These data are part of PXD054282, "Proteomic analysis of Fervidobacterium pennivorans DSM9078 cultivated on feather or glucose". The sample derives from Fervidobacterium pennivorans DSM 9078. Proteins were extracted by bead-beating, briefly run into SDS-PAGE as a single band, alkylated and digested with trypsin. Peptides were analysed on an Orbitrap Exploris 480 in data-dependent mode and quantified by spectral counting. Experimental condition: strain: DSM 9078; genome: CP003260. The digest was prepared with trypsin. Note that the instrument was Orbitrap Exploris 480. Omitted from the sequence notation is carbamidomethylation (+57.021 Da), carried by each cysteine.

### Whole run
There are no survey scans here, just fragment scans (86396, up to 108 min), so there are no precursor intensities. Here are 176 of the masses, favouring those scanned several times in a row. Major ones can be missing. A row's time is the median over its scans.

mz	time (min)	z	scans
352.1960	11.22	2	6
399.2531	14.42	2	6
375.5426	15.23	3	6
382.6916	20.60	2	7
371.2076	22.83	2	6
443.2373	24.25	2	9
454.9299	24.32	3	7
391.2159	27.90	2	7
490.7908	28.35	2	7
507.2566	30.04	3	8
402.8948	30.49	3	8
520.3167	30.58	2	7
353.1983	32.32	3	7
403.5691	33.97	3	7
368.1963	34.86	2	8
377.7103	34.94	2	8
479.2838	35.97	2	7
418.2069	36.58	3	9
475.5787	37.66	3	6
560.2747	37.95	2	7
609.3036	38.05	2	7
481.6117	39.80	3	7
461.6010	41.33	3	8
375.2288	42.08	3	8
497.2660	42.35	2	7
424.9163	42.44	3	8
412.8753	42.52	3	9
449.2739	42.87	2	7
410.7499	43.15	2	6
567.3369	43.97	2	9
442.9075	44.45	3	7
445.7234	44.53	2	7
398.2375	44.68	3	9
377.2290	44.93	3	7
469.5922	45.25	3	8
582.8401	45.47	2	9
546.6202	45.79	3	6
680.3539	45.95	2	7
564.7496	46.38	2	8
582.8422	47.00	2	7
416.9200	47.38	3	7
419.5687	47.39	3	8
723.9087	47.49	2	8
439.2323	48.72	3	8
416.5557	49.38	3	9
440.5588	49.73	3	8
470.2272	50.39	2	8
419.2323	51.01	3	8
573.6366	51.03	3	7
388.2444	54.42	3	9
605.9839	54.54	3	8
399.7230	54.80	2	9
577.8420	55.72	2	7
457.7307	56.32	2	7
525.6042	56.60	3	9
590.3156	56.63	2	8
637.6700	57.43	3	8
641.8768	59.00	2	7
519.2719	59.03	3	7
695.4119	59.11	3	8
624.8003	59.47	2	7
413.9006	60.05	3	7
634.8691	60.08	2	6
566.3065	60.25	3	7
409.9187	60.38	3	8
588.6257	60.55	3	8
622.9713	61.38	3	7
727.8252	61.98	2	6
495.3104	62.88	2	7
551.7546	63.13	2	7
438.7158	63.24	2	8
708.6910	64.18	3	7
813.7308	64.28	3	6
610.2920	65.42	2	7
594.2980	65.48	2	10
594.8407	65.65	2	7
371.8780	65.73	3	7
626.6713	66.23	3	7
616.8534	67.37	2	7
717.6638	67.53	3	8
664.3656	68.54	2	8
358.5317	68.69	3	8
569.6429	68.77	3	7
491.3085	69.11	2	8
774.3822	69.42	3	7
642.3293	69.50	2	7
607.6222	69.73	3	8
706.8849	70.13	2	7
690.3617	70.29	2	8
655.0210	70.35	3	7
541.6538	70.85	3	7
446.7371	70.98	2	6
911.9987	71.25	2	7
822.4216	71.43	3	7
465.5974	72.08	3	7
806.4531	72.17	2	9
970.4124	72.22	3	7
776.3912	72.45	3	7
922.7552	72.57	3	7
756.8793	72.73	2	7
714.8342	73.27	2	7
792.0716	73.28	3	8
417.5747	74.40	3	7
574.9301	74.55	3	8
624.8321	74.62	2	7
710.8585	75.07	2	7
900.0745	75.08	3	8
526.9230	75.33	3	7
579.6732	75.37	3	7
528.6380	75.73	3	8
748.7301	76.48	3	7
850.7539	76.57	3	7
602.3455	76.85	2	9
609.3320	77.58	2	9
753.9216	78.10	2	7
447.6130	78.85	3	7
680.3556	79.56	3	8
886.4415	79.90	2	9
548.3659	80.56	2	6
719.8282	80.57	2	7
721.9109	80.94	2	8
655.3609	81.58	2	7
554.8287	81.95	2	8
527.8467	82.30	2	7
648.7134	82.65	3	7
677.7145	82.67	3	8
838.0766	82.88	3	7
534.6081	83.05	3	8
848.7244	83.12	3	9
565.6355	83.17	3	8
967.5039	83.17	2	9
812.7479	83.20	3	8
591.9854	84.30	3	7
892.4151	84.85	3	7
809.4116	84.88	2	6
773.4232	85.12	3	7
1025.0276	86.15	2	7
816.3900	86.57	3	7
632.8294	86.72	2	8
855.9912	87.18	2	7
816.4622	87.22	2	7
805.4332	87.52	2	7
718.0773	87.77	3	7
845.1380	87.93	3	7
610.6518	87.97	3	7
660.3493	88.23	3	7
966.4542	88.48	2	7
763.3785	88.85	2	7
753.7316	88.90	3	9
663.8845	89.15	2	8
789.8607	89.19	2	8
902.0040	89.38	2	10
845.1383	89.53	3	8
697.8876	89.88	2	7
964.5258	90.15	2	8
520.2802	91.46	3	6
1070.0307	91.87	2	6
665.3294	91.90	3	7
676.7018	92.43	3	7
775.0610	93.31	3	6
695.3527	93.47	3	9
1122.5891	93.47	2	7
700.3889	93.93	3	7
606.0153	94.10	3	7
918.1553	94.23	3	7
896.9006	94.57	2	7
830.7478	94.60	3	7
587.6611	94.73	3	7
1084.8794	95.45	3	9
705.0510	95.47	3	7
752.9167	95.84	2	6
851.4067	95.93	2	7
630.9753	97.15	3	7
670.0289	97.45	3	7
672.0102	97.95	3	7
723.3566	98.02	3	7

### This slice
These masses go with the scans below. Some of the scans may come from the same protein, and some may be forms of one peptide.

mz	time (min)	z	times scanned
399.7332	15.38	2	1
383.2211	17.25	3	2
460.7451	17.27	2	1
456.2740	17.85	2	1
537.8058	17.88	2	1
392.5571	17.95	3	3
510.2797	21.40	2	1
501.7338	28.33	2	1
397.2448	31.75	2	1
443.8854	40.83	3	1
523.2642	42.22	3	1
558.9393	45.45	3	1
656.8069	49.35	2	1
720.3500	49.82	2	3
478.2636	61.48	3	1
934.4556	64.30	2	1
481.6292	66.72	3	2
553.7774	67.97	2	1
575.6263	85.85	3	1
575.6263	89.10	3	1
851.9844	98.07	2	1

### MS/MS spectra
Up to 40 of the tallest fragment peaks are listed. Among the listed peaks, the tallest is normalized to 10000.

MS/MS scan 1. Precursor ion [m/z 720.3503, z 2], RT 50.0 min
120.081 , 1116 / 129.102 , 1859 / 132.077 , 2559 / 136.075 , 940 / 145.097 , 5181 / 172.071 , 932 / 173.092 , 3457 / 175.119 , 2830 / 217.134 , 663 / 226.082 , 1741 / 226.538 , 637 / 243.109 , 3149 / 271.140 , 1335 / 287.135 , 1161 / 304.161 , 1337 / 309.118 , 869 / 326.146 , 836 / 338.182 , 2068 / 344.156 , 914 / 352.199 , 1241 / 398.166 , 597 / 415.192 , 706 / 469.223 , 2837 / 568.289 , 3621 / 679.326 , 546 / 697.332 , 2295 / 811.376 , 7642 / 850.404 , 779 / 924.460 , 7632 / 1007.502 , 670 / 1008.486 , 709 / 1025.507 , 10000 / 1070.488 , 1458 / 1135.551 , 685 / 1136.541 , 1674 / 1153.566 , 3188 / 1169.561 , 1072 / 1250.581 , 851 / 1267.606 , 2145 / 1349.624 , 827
Ranking: {"TANQTLNEVMYR": "confident, 99%"}
Source protein: UDP-N-acetylglucosamine 2-epimerase (non-hydrolyzing) (Ferpe_0737, H9UBG4)
Peak identities: 175.12 y1+ | 338.18 y2+ | 469.22 y3+ | 568.29 y4+ | 697.33 y5+ | 811.38 y6+ | 924.46 y7+ | 1025.51 y8+ | 1153.57 y9+ | 1267.61 y10+ | 173.09 b2+ | 287.14 b3+ | 415.19 b4+ | 679.33 y5-H2O+ | 1007.50 y8-H2O+ | 1008.49 y8-NH3+ | 1135.55 y9-H2O+ | 1136.54 y9-NH3+ | 1250.58 y10-NH3+ | 398.17 b4-NH3+ | 145.10 a2+ | 243.11 int. NQ | 326.15 int. NQT-H2O | 344.16 int. NQT | 136.08 imm. Y

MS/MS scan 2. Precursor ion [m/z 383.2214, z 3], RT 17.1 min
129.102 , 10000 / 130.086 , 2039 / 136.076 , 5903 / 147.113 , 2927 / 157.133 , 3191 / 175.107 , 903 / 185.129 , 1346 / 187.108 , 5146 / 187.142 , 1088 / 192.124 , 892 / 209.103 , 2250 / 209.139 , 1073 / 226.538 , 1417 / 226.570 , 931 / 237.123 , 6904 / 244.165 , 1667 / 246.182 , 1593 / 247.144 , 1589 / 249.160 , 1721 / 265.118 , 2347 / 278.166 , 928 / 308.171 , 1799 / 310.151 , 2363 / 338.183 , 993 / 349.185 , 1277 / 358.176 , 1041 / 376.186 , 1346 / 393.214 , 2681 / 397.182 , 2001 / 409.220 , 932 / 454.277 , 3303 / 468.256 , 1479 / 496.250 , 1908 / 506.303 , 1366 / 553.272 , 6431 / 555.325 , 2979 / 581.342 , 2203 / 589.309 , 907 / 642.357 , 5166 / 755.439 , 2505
Ranking: {"KTYLSTAHVK": "confident, 99%"}
Source protein: Glycosyltransferase (Ferpe_0502, H9UAU7)
Peak identities: 147.11 y1+ | 246.18 y2+ | 192.12 y3++ | 454.28 y4+ | 555.33 y5+ | 278.17 y5++ | 642.36 y6+ | 755.44 y7+ | 393.21 b3+ | 129.10 y1-H2O+ | 130.09 y1-NH3+ | 376.19 b3-NH3+ | 308.17 int. AHV | 310.15 int. TAH | 397.18 int. STAH | 409.22 int. TAHV | 136.08 imm. Y

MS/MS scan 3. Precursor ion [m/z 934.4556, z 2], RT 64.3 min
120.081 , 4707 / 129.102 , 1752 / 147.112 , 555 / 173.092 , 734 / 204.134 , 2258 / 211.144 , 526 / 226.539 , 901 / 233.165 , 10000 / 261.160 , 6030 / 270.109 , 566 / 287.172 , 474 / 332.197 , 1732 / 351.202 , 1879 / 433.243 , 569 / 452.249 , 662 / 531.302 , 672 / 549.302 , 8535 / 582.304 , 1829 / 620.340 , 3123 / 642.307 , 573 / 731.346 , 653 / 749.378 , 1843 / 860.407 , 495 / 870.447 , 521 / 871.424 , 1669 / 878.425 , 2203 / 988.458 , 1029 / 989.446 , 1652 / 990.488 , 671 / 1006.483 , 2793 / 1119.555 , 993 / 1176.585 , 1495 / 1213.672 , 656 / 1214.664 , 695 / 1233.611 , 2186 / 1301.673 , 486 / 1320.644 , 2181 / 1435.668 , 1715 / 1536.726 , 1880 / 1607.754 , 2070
Ranking: {"FIATDSGGIQEEAPTFGK": "confident, 99%"}
Source protein: UDP-N-acetylglucosamine 2-epimerase (non-hydrolyzing) (Ferpe_0737, H9UBG4)
Peak identities: 147.11 y1+ | 204.13 y2+ | 351.20 y3+ | 452.25 y4+ | 549.30 y5+ | 620.34 y6+ | 749.38 y7+ | 878.43 y8+ | 1006.48 y9+ | 1176.59 y11+ | 1233.61 y12+ | 1320.64 y13+ | 1435.67 y14+ | 1536.73 y15+ | 1607.75 y16+ | 261.16 b2+ | 332.20 b3+ | 433.24 b4+ | 990.49 b10+ | 129.10 y1-H2O+ | 860.41 y8-H2O+ | 233.17 a2+ | 173.09 int. AT | 120.08 imm. F

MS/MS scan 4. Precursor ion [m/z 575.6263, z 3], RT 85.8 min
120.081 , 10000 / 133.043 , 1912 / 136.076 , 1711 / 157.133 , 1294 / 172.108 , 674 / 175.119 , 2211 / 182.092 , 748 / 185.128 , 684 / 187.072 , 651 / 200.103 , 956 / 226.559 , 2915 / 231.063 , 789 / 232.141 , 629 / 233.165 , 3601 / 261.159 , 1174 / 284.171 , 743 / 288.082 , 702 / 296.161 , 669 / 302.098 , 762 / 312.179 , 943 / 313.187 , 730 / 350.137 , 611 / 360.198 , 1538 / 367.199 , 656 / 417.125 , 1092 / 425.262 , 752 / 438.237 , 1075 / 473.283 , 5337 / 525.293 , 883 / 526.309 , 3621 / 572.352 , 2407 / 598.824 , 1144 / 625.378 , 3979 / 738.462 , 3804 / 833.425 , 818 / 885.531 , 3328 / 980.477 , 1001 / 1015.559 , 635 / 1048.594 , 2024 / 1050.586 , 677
Ranking: {"IFDDGEYFLVTLHR": "confident, 99%"}
Source protein: UDP-N-acetylglucosamine 2-epimerase (non-hydrolyzing) (Ferpe_0737, H9UBG4)
Peak identities: 175.12 y1+ | 312.18 y2+ | 425.26 y3+ | 526.31 y4+ | 625.38 y5+ | 738.46 y6+ | 885.53 y7+ | 1048.59 y8+ | 261.16 b2+ | 233.17 a2+ | 187.07 int. GE | 231.06 int. DD | 288.08 int. DDG | 302.10 int. DGE | 350.14 int. GEY | 417.13 int. DDGE | 120.08 imm. F | 136.08 imm. Y

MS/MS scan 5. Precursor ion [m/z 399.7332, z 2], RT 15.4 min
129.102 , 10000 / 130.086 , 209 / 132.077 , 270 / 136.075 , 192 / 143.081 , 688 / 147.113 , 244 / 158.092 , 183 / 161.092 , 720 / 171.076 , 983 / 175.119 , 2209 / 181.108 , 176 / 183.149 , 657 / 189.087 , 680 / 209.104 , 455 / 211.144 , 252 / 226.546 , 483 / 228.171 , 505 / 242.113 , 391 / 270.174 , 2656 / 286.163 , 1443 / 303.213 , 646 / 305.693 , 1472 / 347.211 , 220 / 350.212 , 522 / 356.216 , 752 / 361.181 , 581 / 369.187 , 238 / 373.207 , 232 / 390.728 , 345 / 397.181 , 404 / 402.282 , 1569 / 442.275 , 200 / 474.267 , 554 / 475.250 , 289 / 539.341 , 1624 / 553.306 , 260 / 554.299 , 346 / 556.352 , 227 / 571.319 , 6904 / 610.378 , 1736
Ranking: {"STAHVKR": "confident, 99%"}
Source protein: Glycosyltransferase (Ferpe_0502, H9UAU7)
Peak identities: 175.12 y1+ | 303.21 y2+ | 402.28 y3+ | 539.34 y4+ | 270.17 y4++ | 610.38 y5+ | 305.69 y5++ | 356.22 y6++ | 189.09 b2+ | 397.18 b4+ | 158.09 y1-NH3+ | 347.21 y6-H2O++ | 171.08 b2-H2O+ | 242.11 b3-H2O+ | 161.09 a2+ | 369.19 a4+ | 390.73 precursor-H2O++

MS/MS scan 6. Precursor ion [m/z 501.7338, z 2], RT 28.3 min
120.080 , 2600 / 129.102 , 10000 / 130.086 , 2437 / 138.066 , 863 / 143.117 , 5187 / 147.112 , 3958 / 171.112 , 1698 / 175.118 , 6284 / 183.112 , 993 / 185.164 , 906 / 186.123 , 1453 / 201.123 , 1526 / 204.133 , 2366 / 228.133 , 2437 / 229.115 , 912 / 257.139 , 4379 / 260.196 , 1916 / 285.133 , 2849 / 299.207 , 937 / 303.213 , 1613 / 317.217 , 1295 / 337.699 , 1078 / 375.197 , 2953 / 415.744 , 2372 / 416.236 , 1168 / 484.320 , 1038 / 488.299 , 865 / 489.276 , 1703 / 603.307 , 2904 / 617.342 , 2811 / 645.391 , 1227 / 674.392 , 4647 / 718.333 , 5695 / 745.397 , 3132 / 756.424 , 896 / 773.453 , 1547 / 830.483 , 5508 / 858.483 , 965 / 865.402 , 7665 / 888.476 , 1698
Ranking: {"HFDLDAER": "confident, 99%"}
Source protein: UDP-N-acetylglucosamine 2-epimerase (non-hydrolyzing) (Ferpe_0737, H9UBG4)
Peak identities: 175.12 y1+ | 375.20 y3+ | 603.31 y5+ | 718.33 y6+ | 865.40 y7+ | 285.13 b2+ | 257.14 a2+ | 120.08 imm. F

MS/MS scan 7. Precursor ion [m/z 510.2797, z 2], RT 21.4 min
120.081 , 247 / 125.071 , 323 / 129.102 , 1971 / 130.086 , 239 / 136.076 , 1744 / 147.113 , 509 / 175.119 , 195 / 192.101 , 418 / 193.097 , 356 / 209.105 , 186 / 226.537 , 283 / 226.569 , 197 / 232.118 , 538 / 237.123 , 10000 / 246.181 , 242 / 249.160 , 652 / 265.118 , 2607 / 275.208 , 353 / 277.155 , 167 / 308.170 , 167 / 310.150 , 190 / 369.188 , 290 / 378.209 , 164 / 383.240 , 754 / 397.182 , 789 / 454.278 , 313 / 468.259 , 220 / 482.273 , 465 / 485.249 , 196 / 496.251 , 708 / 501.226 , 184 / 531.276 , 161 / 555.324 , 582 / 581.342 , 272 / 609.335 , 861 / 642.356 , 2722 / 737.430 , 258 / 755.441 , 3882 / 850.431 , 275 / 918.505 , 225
Compared with scan 2, this peptide measures about 128.10 Da lighter. The peaks in common include scan 2's y1+, y2+, y4+, y5+, y6+ and y7+. Moved by the same mass: that scan's b3+ to 265.12 (b2+ here).
Ranking: {"TYLSTAHVK": "confident, 99%"}
Source protein: Glycosyltransferase (Ferpe_0502, H9UAU7)
Peak identities: 147.11 y1+ | 246.18 y2+ | 383.24 y3+ | 454.28 y4+ | 555.32 y5+ | 642.36 y6+ | 755.44 y7+ | 918.51 y8+ | 265.12 b2+ | 129.10 y1-H2O+ | 130.09 y1-NH3+ | 737.43 y7-H2O+ | 237.12 a2+ | 209.11 int. AH | 249.16 int. YL-CO | 277.16 int. YL | 308.17 int. AHV | 310.15 int. TAH | 397.18 int. STAH | 136.08 imm. Y

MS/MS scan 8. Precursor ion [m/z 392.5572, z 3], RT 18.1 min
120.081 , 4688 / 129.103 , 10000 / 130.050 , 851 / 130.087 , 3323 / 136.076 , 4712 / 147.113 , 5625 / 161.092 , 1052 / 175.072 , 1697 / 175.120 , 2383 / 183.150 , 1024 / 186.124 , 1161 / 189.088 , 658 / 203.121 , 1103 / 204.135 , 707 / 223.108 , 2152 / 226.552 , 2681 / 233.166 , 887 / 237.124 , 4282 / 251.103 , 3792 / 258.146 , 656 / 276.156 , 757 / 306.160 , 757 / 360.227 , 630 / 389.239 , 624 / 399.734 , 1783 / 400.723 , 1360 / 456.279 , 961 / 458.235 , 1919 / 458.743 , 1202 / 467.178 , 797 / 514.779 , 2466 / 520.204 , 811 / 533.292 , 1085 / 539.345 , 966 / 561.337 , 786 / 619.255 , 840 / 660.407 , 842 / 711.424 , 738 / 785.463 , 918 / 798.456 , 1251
Relative to scan 7, the neutral mass is about 156.10 Da heavier. Moved by the same mass: scan 7's y3+ to 539.35 (y4+ here), y5+ to 711.42 (y6+ here), y6+ to 798.46 (y7+ here).
Ranking: {"TYLSTAHVKR": "confident, 99%"}
Source protein: Glycosyltransferase (Ferpe_0502, H9UAU7)
Peak identities: 175.12 y1+ | 539.35 y4+ | 711.42 y6+ | 798.46 y7+ | 399.73 y7++ | 456.28 y8++ | 237.12 a2+ | 136.08 imm. Y

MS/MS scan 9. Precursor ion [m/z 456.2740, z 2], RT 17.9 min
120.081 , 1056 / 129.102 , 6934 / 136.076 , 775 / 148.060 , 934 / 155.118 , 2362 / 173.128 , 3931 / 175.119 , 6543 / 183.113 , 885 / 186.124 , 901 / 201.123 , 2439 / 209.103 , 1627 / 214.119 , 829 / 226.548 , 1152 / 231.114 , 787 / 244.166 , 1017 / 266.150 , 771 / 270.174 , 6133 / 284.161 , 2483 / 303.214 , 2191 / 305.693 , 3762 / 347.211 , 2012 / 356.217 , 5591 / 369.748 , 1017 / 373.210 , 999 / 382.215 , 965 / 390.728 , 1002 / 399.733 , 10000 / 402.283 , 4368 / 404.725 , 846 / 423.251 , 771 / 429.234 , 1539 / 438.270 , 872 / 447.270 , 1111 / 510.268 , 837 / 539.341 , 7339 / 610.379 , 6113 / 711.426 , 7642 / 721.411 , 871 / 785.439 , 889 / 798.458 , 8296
Against scan 5, the neutral mass is about 113.08 Da heavier. Shared peaks include scan 5's y1+, y2+, y3+, y4+, y4++, y5+, y5++ and y6++. Moved by the same mass: scan 5's b4+ to 510.27 (b5+ here).
Ranking: {"LSTAHVKR": "confident, 99%"}
Source protein: Glycosyltransferase (Ferpe_0502, H9UAU7)
Peak identities: 175.12 y1+ | 303.21 y2+ | 402.28 y3+ | 539.34 y4+ | 270.17 y4++ | 610.38 y5+ | 305.69 y5++ | 711.43 y6+ | 356.22 y6++ | 798.46 y7+ | 399.73 y7++ | 201.12 b2+ | 373.21 b4+ | 510.27 b5+ | 347.21 y6-H2O++ | 390.73 y7-H2O++ | 183.11 b2-H2O+ | 284.16 b3-H2O+ | 173.13 a2+ | 447.27 precursor-H2O++ | 209.10 int. AH

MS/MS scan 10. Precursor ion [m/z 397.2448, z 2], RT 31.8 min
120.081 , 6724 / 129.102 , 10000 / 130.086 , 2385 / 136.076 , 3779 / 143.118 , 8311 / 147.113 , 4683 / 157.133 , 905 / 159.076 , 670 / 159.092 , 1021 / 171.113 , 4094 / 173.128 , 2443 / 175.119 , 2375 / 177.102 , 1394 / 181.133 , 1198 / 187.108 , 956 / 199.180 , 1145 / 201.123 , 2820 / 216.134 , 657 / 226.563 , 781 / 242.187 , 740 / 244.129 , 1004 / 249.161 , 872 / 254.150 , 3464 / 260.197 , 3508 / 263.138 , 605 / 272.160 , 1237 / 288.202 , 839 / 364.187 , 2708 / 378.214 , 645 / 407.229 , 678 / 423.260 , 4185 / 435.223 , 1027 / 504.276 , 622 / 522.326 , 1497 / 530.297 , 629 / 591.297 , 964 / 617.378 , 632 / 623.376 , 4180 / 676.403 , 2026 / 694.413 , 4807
Ranking: {"VATVYLK": "confident, 99%"}
Source protein: UDP-N-acetylglucosamine 2-epimerase (non-hydrolyzing) (Ferpe_0737, H9UBG4)
Peak identities: 147.11 y1+ | 260.20 y2+ | 423.26 y3+ | 522.33 y4+ | 623.38 y5+ | 694.41 y6+ | 171.11 b2+ | 272.16 b3+ | 129.10 y1-H2O+ | 130.09 y1-NH3+ | 242.19 y2-H2O+ | 676.40 y6-H2O+ | 254.15 b3-H2O+ | 143.12 a2+ | 173.13 int. TV-CO | 201.12 int. TV | 263.14 int. VY | 364.19 int. TVY | 435.22 int. ATVY | 136.08 imm. Y

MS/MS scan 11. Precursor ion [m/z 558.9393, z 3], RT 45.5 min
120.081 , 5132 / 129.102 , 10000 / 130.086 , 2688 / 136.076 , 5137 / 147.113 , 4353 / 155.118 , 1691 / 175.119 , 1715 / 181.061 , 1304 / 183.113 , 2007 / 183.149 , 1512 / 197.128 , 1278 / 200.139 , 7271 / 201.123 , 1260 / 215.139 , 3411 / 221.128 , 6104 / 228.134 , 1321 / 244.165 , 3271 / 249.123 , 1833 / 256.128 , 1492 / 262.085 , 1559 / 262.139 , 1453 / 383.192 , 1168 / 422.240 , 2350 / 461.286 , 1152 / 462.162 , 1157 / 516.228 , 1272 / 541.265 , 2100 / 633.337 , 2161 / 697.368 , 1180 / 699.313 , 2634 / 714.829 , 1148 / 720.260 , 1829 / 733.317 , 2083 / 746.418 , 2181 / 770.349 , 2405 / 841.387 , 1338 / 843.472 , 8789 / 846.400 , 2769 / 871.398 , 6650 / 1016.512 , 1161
Ranking: {"EIVYSELDGCKYAK": "possible, 60%"}
Source protein: UDP-N-acetylglucosamine 2-epimerase (non-hydrolyzing) (Ferpe_0737, H9UBG4), if the peptide is right
Peak identities: 147.11 y1+ | 841.39 y7+ | 129.10 y1-H2O+ | 130.09 y1-NH3+ | 200.14 y2-H2O+ | 201.12 y2-NH3+ | 215.14 a2+ | 136.08 imm. Y

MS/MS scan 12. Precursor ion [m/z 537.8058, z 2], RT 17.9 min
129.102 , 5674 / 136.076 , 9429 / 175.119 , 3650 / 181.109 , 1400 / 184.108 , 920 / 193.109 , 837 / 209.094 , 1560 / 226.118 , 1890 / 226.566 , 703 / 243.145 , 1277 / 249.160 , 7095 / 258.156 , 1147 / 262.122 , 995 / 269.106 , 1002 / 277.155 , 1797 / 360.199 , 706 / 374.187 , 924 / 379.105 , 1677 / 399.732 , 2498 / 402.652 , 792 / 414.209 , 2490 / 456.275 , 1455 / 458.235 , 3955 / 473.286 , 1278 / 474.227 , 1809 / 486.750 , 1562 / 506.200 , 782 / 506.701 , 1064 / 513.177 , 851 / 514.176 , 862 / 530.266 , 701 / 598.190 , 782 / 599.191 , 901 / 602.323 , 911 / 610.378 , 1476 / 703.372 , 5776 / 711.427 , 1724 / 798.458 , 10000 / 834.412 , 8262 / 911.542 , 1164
Compared with scan 8, the neutral mass is about 101.05 Da lighter. The peaks in common include that scan's y1+, y6+, y7+, y7++ and y8++.
Ranking: {"YLSTAHVKR": "confident, 99%"}
Source protein: Glycosyltransferase (Ferpe_0502, H9UAU7)
Peak identities: 175.12 y1+ | 610.38 y5+ | 711.43 y6+ | 798.46 y7+ | 399.73 y7++ | 911.54 y8+ | 456.28 y8++ | 277.16 b2+ | 249.16 a2+ | 136.08 imm. Y

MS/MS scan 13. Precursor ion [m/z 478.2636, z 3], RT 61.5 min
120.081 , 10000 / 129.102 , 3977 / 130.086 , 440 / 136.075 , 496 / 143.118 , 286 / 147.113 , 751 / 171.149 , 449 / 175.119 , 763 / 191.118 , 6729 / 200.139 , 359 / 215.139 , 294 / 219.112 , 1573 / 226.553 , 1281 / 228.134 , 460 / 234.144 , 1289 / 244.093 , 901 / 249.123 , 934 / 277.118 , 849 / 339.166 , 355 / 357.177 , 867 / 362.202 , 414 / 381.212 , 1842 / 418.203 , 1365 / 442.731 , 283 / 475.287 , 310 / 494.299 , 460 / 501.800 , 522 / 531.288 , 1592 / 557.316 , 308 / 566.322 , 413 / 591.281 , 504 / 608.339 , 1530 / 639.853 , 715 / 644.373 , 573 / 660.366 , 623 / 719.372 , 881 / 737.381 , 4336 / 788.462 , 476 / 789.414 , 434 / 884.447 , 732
Ranking: {"VVKGFEELLNER": "probable, 90%"}
Source protein: UDP-N-acetylglucosamine 2-epimerase (non-hydrolyzing) (Ferpe_0737, H9UBG4)
Peak identities: 175.12 y1+ | 418.20 y3+ | 531.29 y4+ | 644.37 y5+ | 660.37 b6+ | 789.41 b7+ | 884.45 y7-H2O+ | 442.73 y7-H2O++ | 171.15 a2+ | 339.17 int. LNE-H2O | 357.18 int. LNE | 120.08 imm. F
Looks chimeric with: AFENIFSK, 2+, precursor 478.25. Ions: 147.11 y1+ | 219.11 b2+ | 234.14 y2+ | 381.21 y3+ | 494.30 y4+ | 608.34 y5+ | 737.38 y6+

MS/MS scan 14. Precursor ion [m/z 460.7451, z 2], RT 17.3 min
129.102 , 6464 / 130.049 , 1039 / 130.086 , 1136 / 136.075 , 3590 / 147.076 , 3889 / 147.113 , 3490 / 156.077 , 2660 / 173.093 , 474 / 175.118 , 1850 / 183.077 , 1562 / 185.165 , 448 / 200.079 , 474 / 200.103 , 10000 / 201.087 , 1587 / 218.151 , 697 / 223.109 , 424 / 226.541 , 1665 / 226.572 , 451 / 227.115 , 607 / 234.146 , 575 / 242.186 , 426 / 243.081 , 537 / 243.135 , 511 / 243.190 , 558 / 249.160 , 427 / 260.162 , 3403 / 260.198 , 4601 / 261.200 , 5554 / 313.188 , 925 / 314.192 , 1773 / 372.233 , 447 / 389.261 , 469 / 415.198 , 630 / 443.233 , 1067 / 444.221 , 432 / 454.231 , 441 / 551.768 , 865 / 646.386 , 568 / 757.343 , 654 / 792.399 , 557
Ranking: {"KTYLSTAH": "likely, 70%"}
Source protein: Glycosyltransferase (Ferpe_0502, H9UAU7), if the peptide is right
Peak identities: 156.08 y1+ | 227.12 y2+ | 415.20 y4+ | 792.40 y7+ | 136.08 imm. Y

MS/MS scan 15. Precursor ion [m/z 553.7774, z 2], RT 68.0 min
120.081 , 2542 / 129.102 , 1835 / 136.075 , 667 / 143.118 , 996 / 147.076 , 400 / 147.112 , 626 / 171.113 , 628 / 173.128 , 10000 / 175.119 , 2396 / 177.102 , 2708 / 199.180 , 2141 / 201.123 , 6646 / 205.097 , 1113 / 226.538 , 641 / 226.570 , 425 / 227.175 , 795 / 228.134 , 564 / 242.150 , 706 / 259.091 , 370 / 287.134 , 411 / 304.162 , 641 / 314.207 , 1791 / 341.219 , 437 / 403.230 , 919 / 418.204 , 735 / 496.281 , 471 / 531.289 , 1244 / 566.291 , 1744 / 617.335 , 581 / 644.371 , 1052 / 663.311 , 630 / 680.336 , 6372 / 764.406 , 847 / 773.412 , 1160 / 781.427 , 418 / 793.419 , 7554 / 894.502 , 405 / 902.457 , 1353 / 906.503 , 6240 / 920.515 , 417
Relative to scan 13, this peptide measures about 326.23 Da lighter. Shared peaks include that scan's y1+, y3+, y4+ and y5+.
Ranking: {"GFEELLNER": "confident, 99%"}
Source protein: UDP-N-acetylglucosamine 2-epimerase (non-hydrolyzing) (Ferpe_0737, H9UBG4)
Peak identities: 175.12 y1+ | 304.16 y2+ | 418.20 y3+ | 531.29 y4+ | 644.37 y5+ | 773.41 y6+ | 902.46 y7+ | 205.10 b2+ | 287.13 y2-NH3+ | 177.10 a2+ | 120.08 imm. F
Looks chimeric with: GIAVFGLGNTR, 2+, precursor 552.81. Ions: 171.11 b2+ | 242.15 b3+ | 341.22 b4+ | 617.34 y6+ | 764.41 y7+

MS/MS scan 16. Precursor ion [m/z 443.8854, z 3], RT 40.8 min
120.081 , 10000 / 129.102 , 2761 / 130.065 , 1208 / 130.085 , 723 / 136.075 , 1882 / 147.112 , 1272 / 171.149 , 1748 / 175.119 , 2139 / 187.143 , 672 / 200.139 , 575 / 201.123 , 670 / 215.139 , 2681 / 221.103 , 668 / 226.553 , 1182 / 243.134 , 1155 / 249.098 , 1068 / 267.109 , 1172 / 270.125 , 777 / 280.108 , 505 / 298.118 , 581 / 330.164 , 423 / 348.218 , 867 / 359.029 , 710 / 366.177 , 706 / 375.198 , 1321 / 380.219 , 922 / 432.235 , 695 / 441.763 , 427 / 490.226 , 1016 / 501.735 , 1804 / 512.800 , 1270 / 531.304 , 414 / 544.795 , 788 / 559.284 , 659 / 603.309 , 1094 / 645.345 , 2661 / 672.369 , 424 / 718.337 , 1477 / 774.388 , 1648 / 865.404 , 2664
Compared with scan 6, this peptide measures about 327.18 Da heavier. Shared peaks include that scan's y1+, y3+, y5+, y6+ and y7+.
Ranking: {"VVEHFDLDAER": "confident, 99%"}
Source protein: UDP-N-acetylglucosamine 2-epimerase (non-hydrolyzing) (Ferpe_0737, H9UBG4)
Peak identities: 175.12 y1+ | 375.20 y3+ | 490.23 y4+ | 603.31 y5+ | 718.34 y6+ | 865.40 y7+ | 501.74 y8++ | 171.15 a2+ | 249.10 int. EH-H2O | 267.11 int. EH | 366.18 int. VEH | 120.08 imm. F

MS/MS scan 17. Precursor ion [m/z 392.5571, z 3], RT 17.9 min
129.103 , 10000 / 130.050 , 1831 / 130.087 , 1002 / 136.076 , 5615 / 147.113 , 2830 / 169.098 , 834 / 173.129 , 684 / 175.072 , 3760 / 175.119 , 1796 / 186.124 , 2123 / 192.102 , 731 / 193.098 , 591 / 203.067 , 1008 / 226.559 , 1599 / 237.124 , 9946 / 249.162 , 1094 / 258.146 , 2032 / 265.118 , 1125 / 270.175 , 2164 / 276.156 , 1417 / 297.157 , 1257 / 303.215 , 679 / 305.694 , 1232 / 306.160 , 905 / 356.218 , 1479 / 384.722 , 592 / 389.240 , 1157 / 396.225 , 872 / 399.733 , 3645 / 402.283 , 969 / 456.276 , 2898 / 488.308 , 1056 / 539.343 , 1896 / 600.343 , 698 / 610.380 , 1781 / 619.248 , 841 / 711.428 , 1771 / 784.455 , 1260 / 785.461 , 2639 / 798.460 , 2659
The same precursor as scan 8 and at about the same time. The peaks in common include scan 8's y1+, y4+, y6+, y7+, y7++ and y8++.
Ranking: {"TYLSTAHVKR": "confident, 99%"}
Source protein: Glycosyltransferase (Ferpe_0502, H9UAU7)
Peak identities: 175.12 y1+ | 303.22 y2+ | 402.28 y3+ | 539.34 y4+ | 270.18 y4++ | 610.38 y5+ | 305.69 y5++ | 711.43 y6+ | 356.22 y6++ | 798.46 y7+ | 399.73 y7++ | 456.28 y8++ | 265.12 b2+ | 237.12 a2+ | 136.08 imm. Y

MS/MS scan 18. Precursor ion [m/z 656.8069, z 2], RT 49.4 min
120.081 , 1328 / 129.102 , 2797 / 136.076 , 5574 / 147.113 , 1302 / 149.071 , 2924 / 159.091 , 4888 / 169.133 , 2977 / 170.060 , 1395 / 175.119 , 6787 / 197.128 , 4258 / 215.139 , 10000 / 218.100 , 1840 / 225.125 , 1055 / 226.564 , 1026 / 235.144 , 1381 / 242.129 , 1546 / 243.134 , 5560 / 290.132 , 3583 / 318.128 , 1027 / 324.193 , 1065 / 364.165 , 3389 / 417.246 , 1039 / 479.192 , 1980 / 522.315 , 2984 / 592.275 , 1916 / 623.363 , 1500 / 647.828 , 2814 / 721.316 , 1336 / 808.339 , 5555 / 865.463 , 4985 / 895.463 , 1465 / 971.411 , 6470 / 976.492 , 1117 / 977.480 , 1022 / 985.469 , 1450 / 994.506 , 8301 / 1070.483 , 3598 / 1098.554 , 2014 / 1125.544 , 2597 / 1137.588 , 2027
Ranking: {"EIVYSELDGCK": "confident, 99%"}
Source protein: UDP-N-acetylglucosamine 2-epimerase (non-hydrolyzing) (Ferpe_0737, H9UBG4)
Peak identities: 147.11 y1+ | 364.17 y3+ | 479.19 y4+ | 592.28 y5+ | 721.32 y6+ | 971.41 y8+ | 1070.48 y9+ | 243.13 b2+ | 129.10 y1-H2O+ | 225.13 b2-H2O+ | 324.19 b3-H2O+ | 215.14 a2+ | 136.08 imm. Y

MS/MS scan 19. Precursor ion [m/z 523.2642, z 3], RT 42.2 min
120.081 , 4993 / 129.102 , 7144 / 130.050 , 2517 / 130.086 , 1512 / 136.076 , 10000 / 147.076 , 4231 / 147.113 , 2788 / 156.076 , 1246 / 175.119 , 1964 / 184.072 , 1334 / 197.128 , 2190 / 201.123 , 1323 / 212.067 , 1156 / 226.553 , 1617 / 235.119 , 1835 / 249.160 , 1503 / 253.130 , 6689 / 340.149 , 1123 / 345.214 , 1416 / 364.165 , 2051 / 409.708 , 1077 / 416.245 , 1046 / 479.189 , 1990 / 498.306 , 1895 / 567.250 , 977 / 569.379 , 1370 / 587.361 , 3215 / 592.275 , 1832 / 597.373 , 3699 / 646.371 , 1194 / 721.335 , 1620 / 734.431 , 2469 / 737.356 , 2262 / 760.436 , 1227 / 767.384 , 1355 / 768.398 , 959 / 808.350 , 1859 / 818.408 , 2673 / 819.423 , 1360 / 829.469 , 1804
Against scan 18, the neutral mass is about 255.17 Da heavier. Recurring here: that scan's y1+, y3+, y4+ and y5+. Moved by the same mass: scan 18's b2+ to 498.31 (b4+ here).
Ranking: {"VREIVYSELDGCK": "confident, 99%"}
Source protein: UDP-N-acetylglucosamine 2-epimerase (non-hydrolyzing) (Ferpe_0737, H9UBG4)
Peak identities: 147.11 y1+ | 364.17 y3+ | 479.19 y4+ | 592.28 y5+ | 808.35 y7+ | 498.31 b4+ | 597.37 b5+ | 760.44 b6+ | 129.10 y1-H2O+ | 130.09 y1-NH3+ | 120.08 b2-NH3++ | 569.38 a5+ | 136.08 imm. Y
Looks chimeric with: NSHVELGPFGNLKR, 3+, precursor 523.28. Ions: 175.12 y1+ | 567.25 b5+ | 587.36 y5+ | 734.43 y6+ | 737.36 b7+

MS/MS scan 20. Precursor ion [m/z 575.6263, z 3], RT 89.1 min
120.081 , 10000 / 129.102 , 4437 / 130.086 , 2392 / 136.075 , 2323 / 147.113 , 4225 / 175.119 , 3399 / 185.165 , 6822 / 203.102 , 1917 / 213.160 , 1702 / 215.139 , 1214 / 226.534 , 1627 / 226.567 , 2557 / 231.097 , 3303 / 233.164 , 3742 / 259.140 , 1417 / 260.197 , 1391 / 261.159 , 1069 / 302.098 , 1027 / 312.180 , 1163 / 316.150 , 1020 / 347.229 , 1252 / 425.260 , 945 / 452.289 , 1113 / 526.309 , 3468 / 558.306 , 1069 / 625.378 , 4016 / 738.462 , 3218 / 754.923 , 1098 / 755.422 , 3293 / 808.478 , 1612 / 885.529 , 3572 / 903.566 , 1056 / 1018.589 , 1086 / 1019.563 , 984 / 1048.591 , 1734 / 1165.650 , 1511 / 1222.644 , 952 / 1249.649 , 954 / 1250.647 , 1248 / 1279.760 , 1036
The same precursor as scan 4, but 3 min later. The peaks in common include scan 4's y1+, y2+, y3+, y4+, y5+, y6+, y7+ and y8+.
Ranking: {"IFDDGEYFLVTLHR": "confident, 99%"}
Source protein: UDP-N-acetylglucosamine 2-epimerase (non-hydrolyzing) (Ferpe_0737, H9UBG4)
Peak identities: 175.12 y1+ | 312.18 y2+ | 425.26 y3+ | 526.31 y4+ | 625.38 y5+ | 738.46 y6+ | 885.53 y7+ | 1048.59 y8+ | 261.16 b2+ | 233.16 a2+ | 185.17 int. LV-CO | 213.16 int. LV | 215.14 int. TL | 302.10 int. DGE | 120.08 imm. F | 136.08 imm. Y

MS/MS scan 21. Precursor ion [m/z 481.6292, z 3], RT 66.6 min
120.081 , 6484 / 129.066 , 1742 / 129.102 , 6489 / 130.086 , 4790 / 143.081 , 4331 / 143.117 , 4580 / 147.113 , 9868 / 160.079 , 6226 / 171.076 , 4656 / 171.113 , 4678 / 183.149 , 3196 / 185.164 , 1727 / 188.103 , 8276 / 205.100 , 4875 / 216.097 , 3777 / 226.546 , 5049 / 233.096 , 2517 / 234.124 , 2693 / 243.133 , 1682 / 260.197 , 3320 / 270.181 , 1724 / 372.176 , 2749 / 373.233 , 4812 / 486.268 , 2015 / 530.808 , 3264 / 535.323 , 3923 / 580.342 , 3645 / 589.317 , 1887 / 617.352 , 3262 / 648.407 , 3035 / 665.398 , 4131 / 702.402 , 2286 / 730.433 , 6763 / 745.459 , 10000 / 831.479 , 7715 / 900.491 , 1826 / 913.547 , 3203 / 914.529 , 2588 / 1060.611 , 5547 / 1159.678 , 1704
Ranking: {"IGIVFGTRPEIIK": "confident, 99%"}
Source protein: UDP-N-acetylglucosamine 2-epimerase (non-hydrolyzing) (Ferpe_0737, H9UBG4)
Peak identities: 147.11 y1+ | 260.20 y2+ | 913.55 y8+ | 1060.61 y9+ | 530.81 y9++ | 1159.68 y10+ | 580.34 y10++ | 665.40 y12++ | 171.11 b2+ | 129.10 y1-H2O+ | 130.09 y1-NH3+ | 143.12 a2+ | 270.18 int. GIV | 120.08 imm. F

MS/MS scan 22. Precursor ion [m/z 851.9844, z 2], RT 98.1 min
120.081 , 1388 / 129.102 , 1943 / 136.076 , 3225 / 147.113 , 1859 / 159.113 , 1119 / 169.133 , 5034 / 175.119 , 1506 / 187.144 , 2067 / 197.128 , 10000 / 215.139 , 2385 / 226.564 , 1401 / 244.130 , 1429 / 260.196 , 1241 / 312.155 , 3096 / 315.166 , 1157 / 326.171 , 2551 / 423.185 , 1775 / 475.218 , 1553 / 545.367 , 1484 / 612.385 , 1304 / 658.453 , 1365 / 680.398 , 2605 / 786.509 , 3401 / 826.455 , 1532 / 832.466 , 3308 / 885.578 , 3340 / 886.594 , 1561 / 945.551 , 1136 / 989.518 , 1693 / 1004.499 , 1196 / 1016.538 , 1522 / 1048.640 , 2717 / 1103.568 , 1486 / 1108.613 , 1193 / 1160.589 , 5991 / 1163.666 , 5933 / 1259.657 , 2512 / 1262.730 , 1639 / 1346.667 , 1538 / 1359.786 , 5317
Ranking: {"LTEPVDYVQLTALLK": "confident, 99%"}
Source protein: UDP-N-acetylglucosamine 2-epimerase (non-hydrolyzing) (Ferpe_0737, H9UBG4)
Peak identities: 147.11 y1+ | 260.20 y2+ | 545.37 y5+ | 658.45 y6+ | 786.51 y7+ | 885.58 y8+ | 1048.64 y9+ | 1163.67 y10+ | 1262.73 y11+ | 1359.79 y12+ | 680.40 y12++ | 215.14 b2+ | 1259.66 b11+ | 129.10 y1-H2O+ | 197.13 b2-H2O+ | 326.17 b3-H2O+ | 187.14 a2+ | 312.16 int. PVD | 475.22 int. PVDY | 136.08 imm. Y
Looks chimeric with: SVGAMVGSGGIVAITDDR, 2+, precursor 852.93. Ions: 175.12 y1+ | 244.13 b3+ | 315.17 b4+ | 1016.54 y10+ | 1103.57 y11+ | 1160.59 y12+

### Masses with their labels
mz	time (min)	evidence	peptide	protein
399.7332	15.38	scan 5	STAHVKR	Glycosyltransferase (H9UAU7)
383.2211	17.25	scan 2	KTYLSTAHVK	Glycosyltransferase (H9UAU7)
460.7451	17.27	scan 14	KTYLSTAH (uncertain)	Glycosyltransferase (H9UAU7), if the peptide is right
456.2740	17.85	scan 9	LSTAHVKR	Glycosyltransferase (H9UAU7)
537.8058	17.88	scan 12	YLSTAHVKR	Glycosyltransferase (H9UAU7)
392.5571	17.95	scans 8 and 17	TYLSTAHVKR	Glycosyltransferase (H9UAU7)
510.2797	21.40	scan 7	TYLSTAHVK	Glycosyltransferase (H9UAU7)
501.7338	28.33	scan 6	HFDLDAER	UDP-N-acetylglucosamine 2-epimerase (non-hydrolyzing) (H9UBG4)
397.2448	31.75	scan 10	VATVYLK	UDP-N-acetylglucosamine 2-epimerase (non-hydrolyzing) (H9UBG4)
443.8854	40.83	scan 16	VVEHFDLDAER	UDP-N-acetylglucosamine 2-epimerase (non-hydrolyzing) (H9UBG4)
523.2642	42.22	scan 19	VREIVYSELDGCK	UDP-N-acetylglucosamine 2-epimerase (non-hydrolyzing) (H9UBG4)
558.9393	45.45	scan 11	EIVYSELDGCKYAK (uncertain)	UDP-N-acetylglucosamine 2-epimerase (non-hydrolyzing) (H9UBG4), if the peptide is right
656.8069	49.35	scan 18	EIVYSELDGCK	UDP-N-acetylglucosamine 2-epimerase (non-hydrolyzing) (H9UBG4)
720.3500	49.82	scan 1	TANQTLNEVMYR	UDP-N-acetylglucosamine 2-epimerase (non-hydrolyzing) (H9UBG4)
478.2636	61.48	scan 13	VVKGFEELLNER	UDP-N-acetylglucosamine 2-epimerase (non-hydrolyzing) (H9UBG4)
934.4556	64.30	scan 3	FIATDSGGIQEEAPTFGK	UDP-N-acetylglucosamine 2-epimerase (non-hydrolyzing) (H9UBG4)
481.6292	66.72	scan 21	IGIVFGTRPEIIK	UDP-N-acetylglucosamine 2-epimerase (non-hydrolyzing) (H9UBG4)
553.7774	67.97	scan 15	GFEELLNER	UDP-N-acetylglucosamine 2-epimerase (non-hydrolyzing) (H9UBG4)
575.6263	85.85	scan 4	IFDDGEYFLVTLHR	UDP-N-acetylglucosamine 2-epimerase (non-hydrolyzing) (H9UBG4)
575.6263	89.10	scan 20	IFDDGEYFLVTLHR	UDP-N-acetylglucosamine 2-epimerase (non-hydrolyzing) (H9UBG4)
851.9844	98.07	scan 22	LTEPVDYVQLTALLK	UDP-N-acetylglucosamine 2-epimerase (non-hydrolyzing) (H9UBG4)

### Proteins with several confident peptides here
- Scans 1, 3, 4, 6, 10, 13, 15, 16, 18, 19, 20, 21 and 22: 12 peptides of UDP-N-acetylglucosamine 2-epimerase (non-hydrolyzing) (Ferpe_0737, H9UBG4). These scans cover residues 3-22, 61-84, 179-189, 192-205, 241-253, 257-271 and 275-292 of its 356 residues. Scan 11 may belong here too.
- Scans 2, 5, 7, 8, 9, 12 and 17: 6 peptides of Glycosyltransferase (Ferpe_0502, H9UAU7). These scans cover residues 386-396 of its 406 residues. Scan 14 may belong here too.